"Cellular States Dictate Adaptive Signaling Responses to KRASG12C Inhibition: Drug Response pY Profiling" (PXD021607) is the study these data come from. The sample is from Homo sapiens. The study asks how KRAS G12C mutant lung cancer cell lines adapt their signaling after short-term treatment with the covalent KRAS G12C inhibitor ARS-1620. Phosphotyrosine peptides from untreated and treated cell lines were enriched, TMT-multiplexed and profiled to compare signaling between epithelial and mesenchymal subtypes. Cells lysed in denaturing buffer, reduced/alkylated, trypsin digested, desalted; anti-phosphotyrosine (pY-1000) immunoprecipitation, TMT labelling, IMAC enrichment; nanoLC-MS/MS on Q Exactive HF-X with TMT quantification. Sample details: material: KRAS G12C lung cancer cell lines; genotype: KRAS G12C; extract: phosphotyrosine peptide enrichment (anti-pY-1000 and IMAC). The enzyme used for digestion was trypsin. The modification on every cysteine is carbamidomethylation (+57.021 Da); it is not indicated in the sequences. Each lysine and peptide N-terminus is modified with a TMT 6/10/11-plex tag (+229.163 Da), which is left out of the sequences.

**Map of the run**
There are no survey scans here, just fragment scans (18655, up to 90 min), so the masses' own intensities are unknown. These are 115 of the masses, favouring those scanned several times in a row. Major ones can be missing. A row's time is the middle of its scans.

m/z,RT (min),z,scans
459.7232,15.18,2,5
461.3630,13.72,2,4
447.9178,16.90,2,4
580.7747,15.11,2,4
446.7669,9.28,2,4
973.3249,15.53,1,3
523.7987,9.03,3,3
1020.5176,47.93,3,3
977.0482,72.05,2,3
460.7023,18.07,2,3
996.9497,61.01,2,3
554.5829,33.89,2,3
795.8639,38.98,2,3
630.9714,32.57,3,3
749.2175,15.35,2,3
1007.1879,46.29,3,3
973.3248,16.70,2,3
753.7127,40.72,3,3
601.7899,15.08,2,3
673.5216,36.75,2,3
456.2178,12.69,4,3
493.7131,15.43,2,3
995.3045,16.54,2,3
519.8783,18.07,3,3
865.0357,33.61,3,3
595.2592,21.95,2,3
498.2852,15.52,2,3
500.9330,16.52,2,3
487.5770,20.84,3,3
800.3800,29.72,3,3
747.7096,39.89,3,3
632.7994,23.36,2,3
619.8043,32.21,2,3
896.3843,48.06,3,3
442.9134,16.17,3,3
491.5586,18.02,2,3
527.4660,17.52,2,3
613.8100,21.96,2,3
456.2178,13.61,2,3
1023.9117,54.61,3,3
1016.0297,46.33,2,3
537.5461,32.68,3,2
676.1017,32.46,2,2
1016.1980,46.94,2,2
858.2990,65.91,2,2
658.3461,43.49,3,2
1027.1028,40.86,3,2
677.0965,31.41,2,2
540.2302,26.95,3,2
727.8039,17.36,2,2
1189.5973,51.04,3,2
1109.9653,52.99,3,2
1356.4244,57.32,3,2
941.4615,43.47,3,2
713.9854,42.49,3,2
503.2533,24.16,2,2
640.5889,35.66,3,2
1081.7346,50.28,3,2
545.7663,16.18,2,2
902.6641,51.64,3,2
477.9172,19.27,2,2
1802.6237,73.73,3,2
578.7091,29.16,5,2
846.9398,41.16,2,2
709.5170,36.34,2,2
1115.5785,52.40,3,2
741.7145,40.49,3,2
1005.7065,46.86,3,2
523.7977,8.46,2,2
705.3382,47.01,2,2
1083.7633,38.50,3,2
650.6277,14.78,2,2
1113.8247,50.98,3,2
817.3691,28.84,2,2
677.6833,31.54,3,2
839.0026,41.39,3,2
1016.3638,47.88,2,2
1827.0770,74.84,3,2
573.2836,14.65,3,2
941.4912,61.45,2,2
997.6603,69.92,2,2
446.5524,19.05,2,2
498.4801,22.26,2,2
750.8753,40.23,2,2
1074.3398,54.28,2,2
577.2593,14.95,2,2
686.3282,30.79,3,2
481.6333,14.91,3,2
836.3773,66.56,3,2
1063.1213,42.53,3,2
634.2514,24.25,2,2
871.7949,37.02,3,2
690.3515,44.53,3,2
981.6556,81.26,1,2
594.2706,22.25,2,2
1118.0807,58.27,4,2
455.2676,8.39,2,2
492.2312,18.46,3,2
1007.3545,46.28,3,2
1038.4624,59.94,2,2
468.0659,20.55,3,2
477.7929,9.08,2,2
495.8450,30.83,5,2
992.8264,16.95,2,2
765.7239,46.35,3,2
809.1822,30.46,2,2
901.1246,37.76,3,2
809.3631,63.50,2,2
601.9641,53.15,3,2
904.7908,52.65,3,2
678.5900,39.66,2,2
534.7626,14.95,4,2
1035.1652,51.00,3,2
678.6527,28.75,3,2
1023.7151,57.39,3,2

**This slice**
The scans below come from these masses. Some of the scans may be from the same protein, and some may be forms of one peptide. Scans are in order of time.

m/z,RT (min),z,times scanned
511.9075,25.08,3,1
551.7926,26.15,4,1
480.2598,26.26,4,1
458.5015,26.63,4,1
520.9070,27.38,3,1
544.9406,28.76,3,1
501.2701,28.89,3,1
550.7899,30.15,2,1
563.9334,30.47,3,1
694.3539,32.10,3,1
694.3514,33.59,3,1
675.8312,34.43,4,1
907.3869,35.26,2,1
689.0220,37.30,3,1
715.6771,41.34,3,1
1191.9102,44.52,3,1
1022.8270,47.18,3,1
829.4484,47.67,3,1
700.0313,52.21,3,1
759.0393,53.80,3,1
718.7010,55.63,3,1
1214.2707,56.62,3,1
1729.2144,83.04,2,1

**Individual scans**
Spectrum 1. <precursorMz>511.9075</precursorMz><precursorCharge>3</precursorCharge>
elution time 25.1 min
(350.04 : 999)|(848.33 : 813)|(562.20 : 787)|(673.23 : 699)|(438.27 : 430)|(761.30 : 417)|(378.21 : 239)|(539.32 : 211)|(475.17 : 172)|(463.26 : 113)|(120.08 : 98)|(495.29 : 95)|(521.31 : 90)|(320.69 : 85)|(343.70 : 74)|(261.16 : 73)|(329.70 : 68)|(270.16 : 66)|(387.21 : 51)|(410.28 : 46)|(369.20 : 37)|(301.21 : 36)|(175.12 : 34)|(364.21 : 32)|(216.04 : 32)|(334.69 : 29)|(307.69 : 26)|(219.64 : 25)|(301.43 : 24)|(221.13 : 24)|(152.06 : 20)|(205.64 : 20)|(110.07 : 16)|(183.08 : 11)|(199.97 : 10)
Possible peptides:
- AHTFSAQSGY[+79.9663]R: 99%
Protein: Discoidin, CUB and LCCL domain-containing protein 1 (DCBLD1, Q8N8Z6)
Marked peaks:
- 110.07: imm(H)
- 120.08: imm(F)
- 175.12: y1
- 216.04: imm(Y(ph))
- 219.64: b2^2
- 261.16: b3-H2O^2
- 270.16: b3^2
- 334.69: b4-H2O^2
- 343.70: b4^2
- 378.21: b5-H2O^2
- 387.21: b5^2
- 410.28: a2
- 438.27: b2
- 475.17: y3
- 521.31: b3-H2O
- 539.32: b3
- 562.20: y4
- 673.23: y5-NH3
- 761.30: y6
- 848.33: y7

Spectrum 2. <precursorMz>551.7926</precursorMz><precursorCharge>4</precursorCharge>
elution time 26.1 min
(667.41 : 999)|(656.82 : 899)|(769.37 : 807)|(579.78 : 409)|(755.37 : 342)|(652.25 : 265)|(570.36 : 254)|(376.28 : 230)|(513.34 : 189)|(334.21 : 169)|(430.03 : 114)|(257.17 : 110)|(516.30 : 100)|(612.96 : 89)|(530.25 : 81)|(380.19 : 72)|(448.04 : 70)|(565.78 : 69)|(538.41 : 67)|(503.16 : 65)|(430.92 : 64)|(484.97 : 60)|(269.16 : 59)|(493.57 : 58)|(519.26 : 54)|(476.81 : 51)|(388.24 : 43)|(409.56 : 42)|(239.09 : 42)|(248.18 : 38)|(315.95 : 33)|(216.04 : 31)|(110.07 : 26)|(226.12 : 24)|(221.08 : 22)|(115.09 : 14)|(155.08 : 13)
Possible peptides:
- SAQSGY[+79.9663]RVPGPQPGHK: 98%
Protein: Discoidin, CUB and LCCL domain-containing protein 1 (DCBLD1, Q8N8Z6)
Marked peaks:
- 110.07: imm(H)
- 155.08: int. PG
- 216.04: imm(Y(ph))
- 226.12: int. PQ
- 257.17: y2^2
- 334.21: y4^2
- 376.28: y1
- 380.19: int. PGPQ
- 388.24: b2
- 513.34: y2
- 516.30: b3
- 530.25: b7^2
- 570.36: y3
- 579.78: b8^2
- 656.82: b10^2
- 667.41: y4
- 769.37: b12^2

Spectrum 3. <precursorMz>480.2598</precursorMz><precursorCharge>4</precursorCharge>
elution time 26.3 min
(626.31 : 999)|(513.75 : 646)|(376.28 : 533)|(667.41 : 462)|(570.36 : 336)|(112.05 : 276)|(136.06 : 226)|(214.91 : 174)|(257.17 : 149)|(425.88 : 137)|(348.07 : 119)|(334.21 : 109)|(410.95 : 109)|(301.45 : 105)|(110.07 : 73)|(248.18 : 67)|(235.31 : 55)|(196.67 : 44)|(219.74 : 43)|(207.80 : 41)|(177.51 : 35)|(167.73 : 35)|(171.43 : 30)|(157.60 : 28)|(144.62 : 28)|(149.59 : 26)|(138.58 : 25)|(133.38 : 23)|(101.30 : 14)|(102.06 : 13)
Relative to scan 2, this peptide measures about 286.13 Da lighter. Shared peaks include that scan's y1, y2^2, y3, y4 and y4^2. Moved by the same mass, divided by the ion's charge: scan 2's b10^2 to 513.75 (b7^2 here), b12^2 to 626.31 (b9^2 here).
Possible peptides:
- SGY[+79.9663]RVPGPQPGHK: 75%
Protein: Discoidin, CUB and LCCL domain-containing protein 1 (DCBLD1, Q8N8Z6), if the peptide is right
Marked peaks:
- 110.07: imm(H)
- 257.17: y2^2
- 334.21: y4^2
- 376.28: y1
- 513.75: b7^2
- 570.36: y3
- 626.31: b9^2
- 667.41: y4

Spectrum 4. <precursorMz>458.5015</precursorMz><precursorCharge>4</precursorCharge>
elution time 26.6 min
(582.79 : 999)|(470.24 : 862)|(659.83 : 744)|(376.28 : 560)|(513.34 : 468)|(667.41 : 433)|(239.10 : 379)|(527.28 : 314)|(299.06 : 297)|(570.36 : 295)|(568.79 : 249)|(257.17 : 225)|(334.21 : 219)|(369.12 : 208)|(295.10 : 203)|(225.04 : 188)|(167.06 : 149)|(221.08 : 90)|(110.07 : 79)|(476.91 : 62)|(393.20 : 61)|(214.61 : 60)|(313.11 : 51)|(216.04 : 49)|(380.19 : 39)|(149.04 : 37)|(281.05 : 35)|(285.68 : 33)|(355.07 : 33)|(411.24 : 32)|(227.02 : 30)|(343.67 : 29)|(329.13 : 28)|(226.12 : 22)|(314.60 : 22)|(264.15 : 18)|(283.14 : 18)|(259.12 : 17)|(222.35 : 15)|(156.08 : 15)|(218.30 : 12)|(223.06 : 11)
Against scan 2, the neutral mass is about 373.16 Da lighter. Shared peaks include scan 2's y1, y2, y2^2, y3, y4 and y4^2. Shifted by that mass, divided by the ion's charge: scan 2's b7^2 to 343.67 (b3^2 here), b8^2 to 393.20 (b4^2 here), b10^2 to 470.24 (b6^2 here), b12^2 to 582.79 (b8^2 here).
Possible peptides:
- GY[+79.9663]RVPGPQPGHK: 99%
Protein: Discoidin, CUB and LCCL domain-containing protein 1 (DCBLD1, Q8N8Z6)
Marked peaks:
- 110.07: imm(H)
- 216.04: imm(Y(ph))
- 226.12: int. PQ
- 257.17: y2^2
- 285.68: y3^2
- 334.21: y4^2
- 343.67: b3^2
- 376.28: y1
- 380.19: int. PGPQ
- 393.20: b4^2
- 470.24: b6^2
- 513.34: y2
- 570.36: y3
- 582.79: b8^2
- 659.83: b10^2
- 667.41: y4

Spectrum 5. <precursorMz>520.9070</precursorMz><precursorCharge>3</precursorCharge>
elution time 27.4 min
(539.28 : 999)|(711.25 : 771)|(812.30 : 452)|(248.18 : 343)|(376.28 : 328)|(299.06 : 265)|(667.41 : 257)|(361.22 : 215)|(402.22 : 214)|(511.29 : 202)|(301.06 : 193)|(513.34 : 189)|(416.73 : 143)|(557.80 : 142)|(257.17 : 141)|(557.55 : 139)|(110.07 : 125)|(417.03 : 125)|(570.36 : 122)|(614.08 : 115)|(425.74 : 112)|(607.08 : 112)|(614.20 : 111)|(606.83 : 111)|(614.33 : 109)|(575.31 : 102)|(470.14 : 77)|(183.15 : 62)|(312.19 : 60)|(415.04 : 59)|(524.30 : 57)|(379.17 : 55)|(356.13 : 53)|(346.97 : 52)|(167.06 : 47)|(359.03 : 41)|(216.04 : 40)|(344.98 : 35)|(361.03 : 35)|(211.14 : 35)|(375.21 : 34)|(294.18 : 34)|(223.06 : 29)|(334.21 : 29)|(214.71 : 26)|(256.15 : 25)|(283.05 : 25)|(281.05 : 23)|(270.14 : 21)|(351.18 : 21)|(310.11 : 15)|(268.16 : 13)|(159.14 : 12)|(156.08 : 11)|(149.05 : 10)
Possible peptides:
- GDHPLTPGSHY[+79.9663]A: 98%
Protein: Calcium release-activated calcium channel protein 1 (ORAI1, Q96D31)
Marked peaks:
- 110.07: imm(H)
- 183.15: int. PL-CO
- 211.14: int. PL
- 216.04: imm(Y(ph))
- 270.14: b3^2
- 294.18: int. PLT-H2O
- 312.19: int. PLT
- 356.13: y6^2
- 375.21: b5^2
- 379.17: int. PGSH
- 402.22: b2
- 416.73: b6-H2O^2
- 425.74: b6^2
- 470.14: y3
- 511.29: a3
- 539.28: b3
- 614.20: y5
- 711.25: y6
- 812.30: y7

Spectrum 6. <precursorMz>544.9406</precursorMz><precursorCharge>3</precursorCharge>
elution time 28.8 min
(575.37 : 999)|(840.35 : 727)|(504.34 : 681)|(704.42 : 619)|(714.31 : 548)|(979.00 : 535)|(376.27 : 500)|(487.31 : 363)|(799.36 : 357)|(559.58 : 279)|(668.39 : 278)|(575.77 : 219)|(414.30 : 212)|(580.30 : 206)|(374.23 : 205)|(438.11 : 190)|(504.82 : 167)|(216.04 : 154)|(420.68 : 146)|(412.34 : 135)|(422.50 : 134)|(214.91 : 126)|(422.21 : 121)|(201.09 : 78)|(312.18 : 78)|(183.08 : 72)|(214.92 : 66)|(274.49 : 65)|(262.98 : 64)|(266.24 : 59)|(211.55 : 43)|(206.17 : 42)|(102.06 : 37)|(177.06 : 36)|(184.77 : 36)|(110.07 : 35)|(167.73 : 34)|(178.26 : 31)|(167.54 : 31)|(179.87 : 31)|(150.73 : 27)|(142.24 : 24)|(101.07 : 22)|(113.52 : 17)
Possible peptides:
- GSPY[+79.9663]GSAEAQK: 99%
Protein: Discoidin, CUB and LCCL domain-containing protein 1 (DCBLD1, Q8N8Z6)
Marked peaks:
- 101.07: imm(Q)
- 102.06: imm(E)
- 183.08: int. AE-H2O
- 201.09: int. AE
- 216.04: imm(Y(ph))
- 374.23: b2
- 376.27: y1
- 487.31: y2-NH3
- 504.34: y2
- 575.37: y3
- 704.42: y4
- 714.31: b4
- 840.35: b6-H2O

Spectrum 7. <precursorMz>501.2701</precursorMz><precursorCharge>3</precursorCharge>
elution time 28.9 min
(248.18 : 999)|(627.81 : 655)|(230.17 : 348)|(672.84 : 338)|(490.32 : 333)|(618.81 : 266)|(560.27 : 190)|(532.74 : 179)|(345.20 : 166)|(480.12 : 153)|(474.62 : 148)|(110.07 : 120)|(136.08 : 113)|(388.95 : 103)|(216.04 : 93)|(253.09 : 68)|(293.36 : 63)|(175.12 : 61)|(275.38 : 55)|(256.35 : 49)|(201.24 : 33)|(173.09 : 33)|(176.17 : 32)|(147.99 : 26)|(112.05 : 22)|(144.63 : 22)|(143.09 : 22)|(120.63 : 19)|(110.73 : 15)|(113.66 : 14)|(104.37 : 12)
Possible peptides: not identified

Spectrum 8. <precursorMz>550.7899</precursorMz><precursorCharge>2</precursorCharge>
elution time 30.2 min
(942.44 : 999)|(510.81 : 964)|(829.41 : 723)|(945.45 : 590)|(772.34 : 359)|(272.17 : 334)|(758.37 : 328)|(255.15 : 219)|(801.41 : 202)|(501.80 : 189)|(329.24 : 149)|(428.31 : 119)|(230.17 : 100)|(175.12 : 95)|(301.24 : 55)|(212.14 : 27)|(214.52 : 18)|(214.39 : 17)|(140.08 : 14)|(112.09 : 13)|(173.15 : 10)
Possible peptides:
- VVY[+79.9663]SAPR: 99%
Protein: Claudin-3 (CLDN3, O15551)
Marked peaks:
- 112.09: imm(R-NH3)
- 175.12: y1
- 230.17: intact tag
- 255.15: y2-NH3
- 272.17: y2
- 301.24: a1
- 329.24: b1
- 428.31: b2
- 501.80: p-H3PO4^2
- 758.37: b4
- 772.34: y6
- 801.41: a5
- 829.41: b5

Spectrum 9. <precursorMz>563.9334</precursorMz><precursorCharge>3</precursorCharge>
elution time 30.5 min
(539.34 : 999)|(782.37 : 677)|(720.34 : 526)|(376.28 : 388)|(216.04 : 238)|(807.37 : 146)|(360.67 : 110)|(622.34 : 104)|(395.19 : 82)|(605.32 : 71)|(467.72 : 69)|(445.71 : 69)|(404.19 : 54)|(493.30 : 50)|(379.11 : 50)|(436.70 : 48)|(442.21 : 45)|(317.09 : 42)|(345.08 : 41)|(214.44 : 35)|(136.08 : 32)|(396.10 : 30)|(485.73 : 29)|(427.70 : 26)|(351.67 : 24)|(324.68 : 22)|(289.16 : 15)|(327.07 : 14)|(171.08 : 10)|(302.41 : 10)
Possible peptides:
- DNNFYSVEIGDST: 35%
Protein: Mitogen-activated protein kinase 8 (MAPK8, P45983), if the peptide is right
Marked peaks:
- 136.08: imm(Y)
- 442.21: b2-NH3
- 720.34: b4
- 807.37: y8

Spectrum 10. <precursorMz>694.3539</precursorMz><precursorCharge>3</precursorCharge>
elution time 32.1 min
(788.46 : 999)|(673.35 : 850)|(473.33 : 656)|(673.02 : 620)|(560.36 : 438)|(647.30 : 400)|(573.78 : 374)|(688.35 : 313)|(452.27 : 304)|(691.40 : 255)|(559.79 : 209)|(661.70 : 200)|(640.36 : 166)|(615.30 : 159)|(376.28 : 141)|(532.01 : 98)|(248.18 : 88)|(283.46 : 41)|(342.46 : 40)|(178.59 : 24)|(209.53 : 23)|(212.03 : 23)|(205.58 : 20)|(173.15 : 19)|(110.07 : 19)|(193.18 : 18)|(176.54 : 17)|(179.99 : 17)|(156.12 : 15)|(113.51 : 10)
Possible peptides:
- KGSGDY[+79.9663]M[+15.9949]PMSPK: 99%
Protein: Insulin receptor substrate 1 (IRS1, P35568)
Marked peaks:
- 376.28: y1
- 452.27: b5^2
- 473.33: y2
- 560.36: y3
- 573.78: b6^2
- 647.30: b7^2
- 661.70: p-H3PO4^3
- 673.02: p-CH4SO^3
- 673.35: p-CH4SO^3 M+1
- 688.35: p-H2O^3
- 691.40: y4
- 788.46: y5

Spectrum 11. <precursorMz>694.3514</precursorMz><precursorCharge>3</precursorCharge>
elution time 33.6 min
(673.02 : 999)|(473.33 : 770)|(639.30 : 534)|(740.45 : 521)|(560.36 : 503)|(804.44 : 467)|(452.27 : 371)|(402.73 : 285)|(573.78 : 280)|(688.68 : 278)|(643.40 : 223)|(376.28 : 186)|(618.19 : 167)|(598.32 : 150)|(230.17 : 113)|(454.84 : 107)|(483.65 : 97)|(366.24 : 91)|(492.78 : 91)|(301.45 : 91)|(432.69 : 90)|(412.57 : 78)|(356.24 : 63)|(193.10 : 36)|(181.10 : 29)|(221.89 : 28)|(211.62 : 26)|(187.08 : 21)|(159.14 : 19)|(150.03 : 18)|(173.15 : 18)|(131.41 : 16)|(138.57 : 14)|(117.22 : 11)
The same precursor as scan 10. A modification may sit on another residue here, which would move the fragments between the two sites. The peaks in common include scan 10's b5^2, b6^2, y1, y2 and y3.
Possible peptides:
- KGSGDY[+79.9663]MPM[+15.9949]SPK: 99%
Protein: Insulin receptor substrate 1 (IRS1, P35568)
Marked peaks:
- 230.17: intact tag
- 366.24: b3^2
- 376.28: y1
- 402.73: y5^2
- 452.27: b5^2
- 473.33: y2
- 560.36: y3
- 573.78: b6^2
- 639.30: b7^2
- 643.40: y4-CH4SO
- 673.02: p-CH4SO^3
- 688.68: p-NH3^3
- 740.45: y5-CH4SO
- 804.44: y5

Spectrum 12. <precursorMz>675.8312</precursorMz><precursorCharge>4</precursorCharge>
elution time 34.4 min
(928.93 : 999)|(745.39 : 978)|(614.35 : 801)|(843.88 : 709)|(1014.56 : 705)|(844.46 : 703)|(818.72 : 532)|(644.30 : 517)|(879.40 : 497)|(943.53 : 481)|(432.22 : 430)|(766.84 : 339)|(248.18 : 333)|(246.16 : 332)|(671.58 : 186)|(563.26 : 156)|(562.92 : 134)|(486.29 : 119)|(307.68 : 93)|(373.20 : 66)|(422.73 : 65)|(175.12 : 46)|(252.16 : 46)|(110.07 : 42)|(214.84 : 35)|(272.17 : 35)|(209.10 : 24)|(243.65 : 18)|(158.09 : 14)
Possible peptides:
- QCVINVPSLCGM[+15.9949]DHT[+79.9663]EKR as its M+2 isotope: 35%
- QCVINVPS[+79.9663]LCGM[+15.9949]DHTEKR as its M+2 isotope: 25%
The site of the modification is ambiguous.
Protein: Protein kinase C alpha type (PRKCA, P17252), if the peptide is right
Marked peaks (top candidate):
- 110.07: imm(H)
- 158.09: y1-NH3
- 175.12: y1
- 844.46: b5
- 928.93: b14^2
- 943.53: b6

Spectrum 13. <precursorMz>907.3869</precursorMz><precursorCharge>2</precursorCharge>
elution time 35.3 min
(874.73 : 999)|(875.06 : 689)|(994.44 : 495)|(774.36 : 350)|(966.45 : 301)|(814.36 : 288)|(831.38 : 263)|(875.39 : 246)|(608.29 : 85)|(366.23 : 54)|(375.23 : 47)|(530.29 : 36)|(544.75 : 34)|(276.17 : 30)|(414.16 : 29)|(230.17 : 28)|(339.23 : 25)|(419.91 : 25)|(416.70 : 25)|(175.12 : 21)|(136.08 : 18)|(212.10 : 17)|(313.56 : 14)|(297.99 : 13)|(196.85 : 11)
Possible peptides: unassigned

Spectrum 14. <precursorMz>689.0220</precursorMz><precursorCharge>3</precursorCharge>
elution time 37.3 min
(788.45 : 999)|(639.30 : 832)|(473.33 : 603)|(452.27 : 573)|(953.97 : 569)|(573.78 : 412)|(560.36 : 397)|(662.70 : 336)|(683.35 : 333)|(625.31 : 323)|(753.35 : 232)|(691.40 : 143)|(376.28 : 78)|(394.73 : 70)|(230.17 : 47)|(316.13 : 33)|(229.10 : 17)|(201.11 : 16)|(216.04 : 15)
Against scan 11, this peptide measures about 15.99 Da lighter. The peaks in common include that scan's b5^2, b6^2, b7^2, y1, y2 and y3. Shifted by that mass, divided by the ion's charge: that scan's y5 to 788.45, y5^2 to 394.73.
Possible peptides:
- KGSGDY[+79.9663]MPMSPK: 99%
Protein: Insulin receptor substrate 1 (IRS1, P35568)
Marked peaks:
- 201.11: int. MP-CO
- 216.04: imm(Y(ph))
- 229.10: int. MP
- 230.17: intact tag
- 316.13: int. PMS
- 376.28: y1
- 394.73: y5^2
- 452.27: b5^2
- 473.33: y2
- 560.36: y3
- 573.78: b6^2
- 639.30: b7^2
- 683.35: p-NH3^3
- 691.40: y4
- 753.35: b9^2
- 788.45: y5

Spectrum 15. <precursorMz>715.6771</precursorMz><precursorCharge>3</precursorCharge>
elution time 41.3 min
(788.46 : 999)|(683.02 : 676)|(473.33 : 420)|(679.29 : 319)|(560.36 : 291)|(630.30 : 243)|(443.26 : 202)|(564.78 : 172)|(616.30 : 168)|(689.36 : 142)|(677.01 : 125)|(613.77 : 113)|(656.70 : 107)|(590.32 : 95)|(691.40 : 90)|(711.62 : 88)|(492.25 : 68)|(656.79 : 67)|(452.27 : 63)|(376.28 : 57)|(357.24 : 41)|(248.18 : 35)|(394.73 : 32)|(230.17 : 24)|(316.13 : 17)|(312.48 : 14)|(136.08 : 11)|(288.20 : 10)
Against scan 14, this peptide measures about 79.97 Da heavier. Recurring here: that scan's y1, y2, y3, y4, y5 and y5^2. Moved by the same mass, divided by the ion's charge: scan 14's b5^2 to 492.25, b6^2 to 613.77, b7^2 to 679.29.
Possible peptides:
- KGS[+79.9663]GDY[+79.9663]MPMSPK: 99%
Protein: Insulin receptor substrate 1 (IRS1, P35568)
Marked peaks:
- 136.08: imm(Y)
- 230.17: intact tag
- 316.13: int. PMS
- 357.24: b3-H3PO4^2
- 376.28: y1
- 394.73: y5^2
- 443.26: b5-H3PO4^2
- 473.33: y2
- 492.25: b5^2
- 560.36: y3
- 564.78: b6-H3PO4^2
- 613.77: b6^2
- 630.30: b7-H3PO4^2
- 679.29: b7^2
- 683.02: p-H3PO4^3
- 691.40: y4
- 788.46: y5

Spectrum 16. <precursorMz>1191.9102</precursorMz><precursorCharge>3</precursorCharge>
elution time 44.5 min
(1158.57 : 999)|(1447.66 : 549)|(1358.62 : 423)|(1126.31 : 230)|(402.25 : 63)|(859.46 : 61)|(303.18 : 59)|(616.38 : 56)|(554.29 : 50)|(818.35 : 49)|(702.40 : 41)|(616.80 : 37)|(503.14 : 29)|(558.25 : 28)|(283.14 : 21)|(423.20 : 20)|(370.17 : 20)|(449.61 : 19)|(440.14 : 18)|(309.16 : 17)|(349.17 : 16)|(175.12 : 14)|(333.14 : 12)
Possible peptides:
- ISNSATY[+79.9663]SGSVAPANSALGQTQPSDQDTLVQR as its M+1 isotope: 80%
Protein: PDZ and LIM domain protein 5 (PDLIM5, Q96HC4), if the peptide is right
Marked peaks:
- 175.12: y1
- 283.14: int. PAN
- 303.18: y2
- 370.17: int. PANS
- 402.25: y3
- 554.29: int. PANSAL
- 616.38: y5
- 702.40: b5
- 859.46: y7
- 1158.57: y10
- 1358.62: b11-H2O
- 1447.66: b12

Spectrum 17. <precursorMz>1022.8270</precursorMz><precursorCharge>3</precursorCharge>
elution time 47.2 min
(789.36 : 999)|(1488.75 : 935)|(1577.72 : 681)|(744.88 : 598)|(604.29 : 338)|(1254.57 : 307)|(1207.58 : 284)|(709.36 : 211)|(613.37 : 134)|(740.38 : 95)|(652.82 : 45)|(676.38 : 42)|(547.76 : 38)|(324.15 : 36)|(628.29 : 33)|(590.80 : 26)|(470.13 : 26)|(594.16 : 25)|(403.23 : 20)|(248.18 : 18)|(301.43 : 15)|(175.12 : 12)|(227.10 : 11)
Possible peptides:
- AGRHEY[+79.9663]ALPLAPPEPEY[+79.9663]ATPIVER as its M+1 isotope: 80%
- AGRHEY[+79.9663]ALPLAPPEPEYAT[+79.9663]PIVER as its M+1 isotope: 10%
The site of the modification is ambiguous.
Protein: Discoidin, CUB and LCCL domain-containing protein 1 (DCBLD1, Q8N8Z6)
Marked peaks (top candidate):
- 175.12: y1
- 227.10: int. PE
- 324.15: int. PPE
- 403.23: y3
- 470.13: int. PEY[+79.9663]
- 547.76: b7^2
- 604.29: b8^2
- 613.37: y5
- 652.82: b9^2
- 709.36: b10^2
- 744.88: b11^2
- 789.36: y13^2
- 1207.58: b8
- 1254.57: y10
- 1488.75: b11
- 1577.72: y13

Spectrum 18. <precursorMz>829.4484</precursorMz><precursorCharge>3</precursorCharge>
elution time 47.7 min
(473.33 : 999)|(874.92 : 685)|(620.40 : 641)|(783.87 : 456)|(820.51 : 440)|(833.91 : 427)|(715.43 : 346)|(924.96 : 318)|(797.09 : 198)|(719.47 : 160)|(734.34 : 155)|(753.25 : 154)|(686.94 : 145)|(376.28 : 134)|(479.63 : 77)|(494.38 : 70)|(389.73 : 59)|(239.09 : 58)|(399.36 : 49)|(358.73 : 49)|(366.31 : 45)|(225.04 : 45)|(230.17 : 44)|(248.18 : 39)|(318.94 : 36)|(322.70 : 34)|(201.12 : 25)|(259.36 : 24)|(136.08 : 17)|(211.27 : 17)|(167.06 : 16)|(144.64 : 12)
Possible peptides:
- ERVTPPEGY[+79.9663]EVVTVFPK as its M+1 isotope: 95%
Protein: PDZ and LIM domain protein 1 (PDLIM1, O00151)
Marked peaks:
- 136.08: imm(Y)
- 201.12: int. VT
- 230.17: intact tag
- 376.28: y1
- 473.33: y2
- 620.40: y3
- 715.43: b4
- 719.47: y4
- 734.34: b10^2
- 753.25: int. PPEGY[+79.9663]E
- 783.87: b11^2
- 820.51: y5
- 874.92: b13-H2O^2

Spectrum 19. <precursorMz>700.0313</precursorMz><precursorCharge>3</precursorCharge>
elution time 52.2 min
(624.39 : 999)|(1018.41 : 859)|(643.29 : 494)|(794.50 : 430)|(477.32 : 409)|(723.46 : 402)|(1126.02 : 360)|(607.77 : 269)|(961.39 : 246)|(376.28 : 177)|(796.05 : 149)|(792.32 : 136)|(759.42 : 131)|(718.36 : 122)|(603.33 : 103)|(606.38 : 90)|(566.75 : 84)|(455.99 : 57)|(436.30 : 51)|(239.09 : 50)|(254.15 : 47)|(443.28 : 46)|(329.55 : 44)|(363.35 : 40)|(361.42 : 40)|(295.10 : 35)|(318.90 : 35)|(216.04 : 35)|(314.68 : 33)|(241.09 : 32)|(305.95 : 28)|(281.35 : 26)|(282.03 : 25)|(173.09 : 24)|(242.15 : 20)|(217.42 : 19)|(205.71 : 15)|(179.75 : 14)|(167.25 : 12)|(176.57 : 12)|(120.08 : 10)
Possible peptides:
- ANSTDY[+79.9663]GLTAAVFTK as its M+1 isotope: 99%
Protein: Retinaldehyde dehydrogenase 3 (ALDH1A3, P47895)
Marked peaks:
- 120.08: imm(F)
- 173.09: int. TA
- 216.04: imm(Y(ph))
- 242.15: int. AAV
- 376.28: y1
- 477.32: y2
- 603.33: b4
- 606.38: y3-H2O
- 624.39: y3
- 718.36: b5
- 723.46: y4
- 794.50: y5
- 961.39: b6
- 1018.41: b7

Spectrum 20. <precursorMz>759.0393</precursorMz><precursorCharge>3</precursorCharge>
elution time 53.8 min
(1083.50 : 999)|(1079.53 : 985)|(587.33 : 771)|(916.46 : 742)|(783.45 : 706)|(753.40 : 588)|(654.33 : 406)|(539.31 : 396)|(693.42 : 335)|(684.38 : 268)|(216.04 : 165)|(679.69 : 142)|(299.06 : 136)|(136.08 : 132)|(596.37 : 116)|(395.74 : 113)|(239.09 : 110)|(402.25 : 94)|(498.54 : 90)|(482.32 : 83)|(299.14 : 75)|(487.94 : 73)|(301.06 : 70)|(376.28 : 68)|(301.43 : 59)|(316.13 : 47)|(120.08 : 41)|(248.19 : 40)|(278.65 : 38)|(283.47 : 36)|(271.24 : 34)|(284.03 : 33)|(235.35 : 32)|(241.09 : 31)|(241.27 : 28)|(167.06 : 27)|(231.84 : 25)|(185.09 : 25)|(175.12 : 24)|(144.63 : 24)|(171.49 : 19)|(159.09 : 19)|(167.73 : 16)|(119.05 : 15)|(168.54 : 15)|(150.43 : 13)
Possible peptides:
- IEDPVY[+79.9663]GIYYVDHINR: 99%
Protein: Membrane-associated guanylate kinase, WW and PDZ domain-containing protein 1 (MAGI1, Q96QZ7)
Marked peaks:
- 136.08: imm(Y)
- 175.12: y1
- 216.04: imm(Y(ph))
- 301.06: int. Y[+79.9663]G
- 402.25: y3
- 539.31: y4
- 587.33: b3
- 654.33: y5
- 684.38: b4
- 753.40: y6
- 783.45: b5
- 916.46: y7
- 1079.53: y8
- 1083.50: b7

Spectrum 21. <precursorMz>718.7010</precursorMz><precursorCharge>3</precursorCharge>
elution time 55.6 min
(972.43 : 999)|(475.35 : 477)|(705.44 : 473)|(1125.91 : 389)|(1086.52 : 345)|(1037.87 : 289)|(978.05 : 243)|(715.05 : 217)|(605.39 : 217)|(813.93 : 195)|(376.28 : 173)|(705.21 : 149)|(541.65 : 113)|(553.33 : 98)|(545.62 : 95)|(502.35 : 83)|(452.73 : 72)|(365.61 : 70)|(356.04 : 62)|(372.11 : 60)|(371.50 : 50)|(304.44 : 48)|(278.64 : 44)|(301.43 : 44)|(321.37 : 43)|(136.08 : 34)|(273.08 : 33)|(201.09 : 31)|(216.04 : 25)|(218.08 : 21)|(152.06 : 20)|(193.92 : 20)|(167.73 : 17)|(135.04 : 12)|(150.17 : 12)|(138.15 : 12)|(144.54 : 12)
Possible peptides:
- ELGEY[+79.9663]ALAEYTEVK as its M+1 isotope: 50%
Protein: Retinaldehyde dehydrogenase 3 (ALDH1A3, P47895), if the peptide is right
Marked peaks:
- 136.08: imm(Y)
- 201.09: int. AE
- 216.04: imm(Y(ph))
- 376.28: y1
- 475.35: y2
- 705.44: y4
- 972.43: b6

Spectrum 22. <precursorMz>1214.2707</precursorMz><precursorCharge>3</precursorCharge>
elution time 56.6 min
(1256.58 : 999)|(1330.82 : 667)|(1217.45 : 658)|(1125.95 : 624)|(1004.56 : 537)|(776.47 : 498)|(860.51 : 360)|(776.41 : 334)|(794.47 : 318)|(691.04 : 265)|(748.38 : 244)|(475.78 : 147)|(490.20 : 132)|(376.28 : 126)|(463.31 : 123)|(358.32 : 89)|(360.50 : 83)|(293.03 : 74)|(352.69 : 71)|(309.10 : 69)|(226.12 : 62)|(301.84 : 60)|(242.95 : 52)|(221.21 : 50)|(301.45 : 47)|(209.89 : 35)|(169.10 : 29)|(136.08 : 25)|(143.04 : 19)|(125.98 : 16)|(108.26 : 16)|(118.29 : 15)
Possible peptides:
- VITNQY[+79.9663]NNPAGLYSSENISNFNNALESK as its M+1 isotope: 60%
Protein: PDZ and LIM domain protein 1 (PDLIM1, O00151), if the peptide is right
Marked peaks:
- 136.08: imm(Y)
- 226.12: int. PAG
- 376.28: y1
- 463.31: y2
- 490.20: int. NFNN
- 776.47: y5
- 1004.56: y7
- 1256.58: b8

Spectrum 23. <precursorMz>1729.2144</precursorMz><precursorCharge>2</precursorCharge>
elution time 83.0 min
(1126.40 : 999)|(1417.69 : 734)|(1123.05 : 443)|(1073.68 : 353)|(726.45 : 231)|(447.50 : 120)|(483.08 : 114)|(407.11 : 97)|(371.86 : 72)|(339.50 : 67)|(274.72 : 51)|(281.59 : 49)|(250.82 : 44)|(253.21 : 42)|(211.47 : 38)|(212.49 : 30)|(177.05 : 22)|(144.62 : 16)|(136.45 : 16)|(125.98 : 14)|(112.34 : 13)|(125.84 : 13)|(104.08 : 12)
Possible peptides: unidentified

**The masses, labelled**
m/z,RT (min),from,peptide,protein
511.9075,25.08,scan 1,AHTFSAQSGY[+79.9663]R,DCBLD1
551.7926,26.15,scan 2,SAQSGY[+79.9663]RVPGPQPGHK,DCBLD1
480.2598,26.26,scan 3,SGY[+79.9663]RVPGPQPGHK (uncertain),"DCBLD1, if the peptide is right"
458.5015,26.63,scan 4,GY[+79.9663]RVPGPQPGHK,DCBLD1
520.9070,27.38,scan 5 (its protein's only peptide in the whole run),GDHPLTPGSHY[+79.9663]A,ORAI1 (rests on one peptide)
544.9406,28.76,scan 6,GSPY[+79.9663]GSAEAQK,DCBLD1
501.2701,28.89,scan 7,unassigned,-
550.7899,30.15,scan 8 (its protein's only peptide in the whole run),VVY[+79.9663]SAPR,CLDN3 (rests on one peptide)
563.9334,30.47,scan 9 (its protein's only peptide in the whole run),DNNFYSVEIGDST (only a guess),"MAPK8, if the peptide is right (rests on one peptide)"
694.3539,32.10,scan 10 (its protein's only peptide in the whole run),KGSGDY[+79.9663]M[+15.9949]PMSPK,IRS1 (rests on one peptide)
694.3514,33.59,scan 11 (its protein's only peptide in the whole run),KGSGDY[+79.9663]MPM[+15.9949]SPK,IRS1 (rests on one peptide)
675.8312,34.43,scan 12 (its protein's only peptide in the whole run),QCVINVPSLCGM[+15.9949]DHT[+79.9663]EKR as its M+2 isotope (only a guess),"PRKCA, if the peptide is right (rests on one peptide)"
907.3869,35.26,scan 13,unassigned,-
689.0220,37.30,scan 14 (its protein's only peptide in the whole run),KGSGDY[+79.9663]MPMSPK,IRS1 (rests on one peptide)
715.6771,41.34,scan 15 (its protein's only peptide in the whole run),KGS[+79.9663]GDY[+79.9663]MPMSPK,IRS1 (rests on one peptide)
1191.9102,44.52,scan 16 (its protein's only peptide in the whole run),ISNSATY[+79.9663]SGSVAPANSALGQTQPSDQDTLVQR as its M+1 isotope (uncertain),"PDLIM5, if the peptide is right (rests on one peptide)"
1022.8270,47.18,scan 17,AGRHEY[+79.9663]ALPLAPPEPEY[+79.9663]ATPIVER as its M+1 isotope (site uncertain),DCBLD1
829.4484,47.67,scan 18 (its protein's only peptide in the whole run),ERVTPPEGY[+79.9663]EVVTVFPK as its M+1 isotope,PDLIM1 (rests on one peptide)
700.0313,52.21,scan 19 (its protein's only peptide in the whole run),ANSTDY[+79.9663]GLTAAVFTK as its M+1 isotope,ALDH1A3 (rests on one peptide)
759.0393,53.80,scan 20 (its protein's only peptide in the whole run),IEDPVY[+79.9663]GIYYVDHINR,MAGI1 (rests on one peptide)
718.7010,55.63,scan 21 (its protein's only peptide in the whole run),ELGEY[+79.9663]ALAEYTEVK as its M+1 isotope (only a guess),"ALDH1A3, if the peptide is right (rests on one peptide)"
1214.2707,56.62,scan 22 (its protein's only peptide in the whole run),VITNQY[+79.9663]NNPAGLYSSENISNFNNALESK as its M+1 isotope (uncertain),"PDLIM1, if the peptide is right (rests on one peptide)"
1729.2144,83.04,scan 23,unassigned,-

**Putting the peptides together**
- Scans 1, 2, 4, 6 and 17: 5 peptides of Discoidin, CUB and LCCL domain-containing protein 1 (DCBLD1, Q8N8Z6). These scans cover residues 487-497, 584-607 and 612-631 of its 715 residues. Scan 3 may belong here too.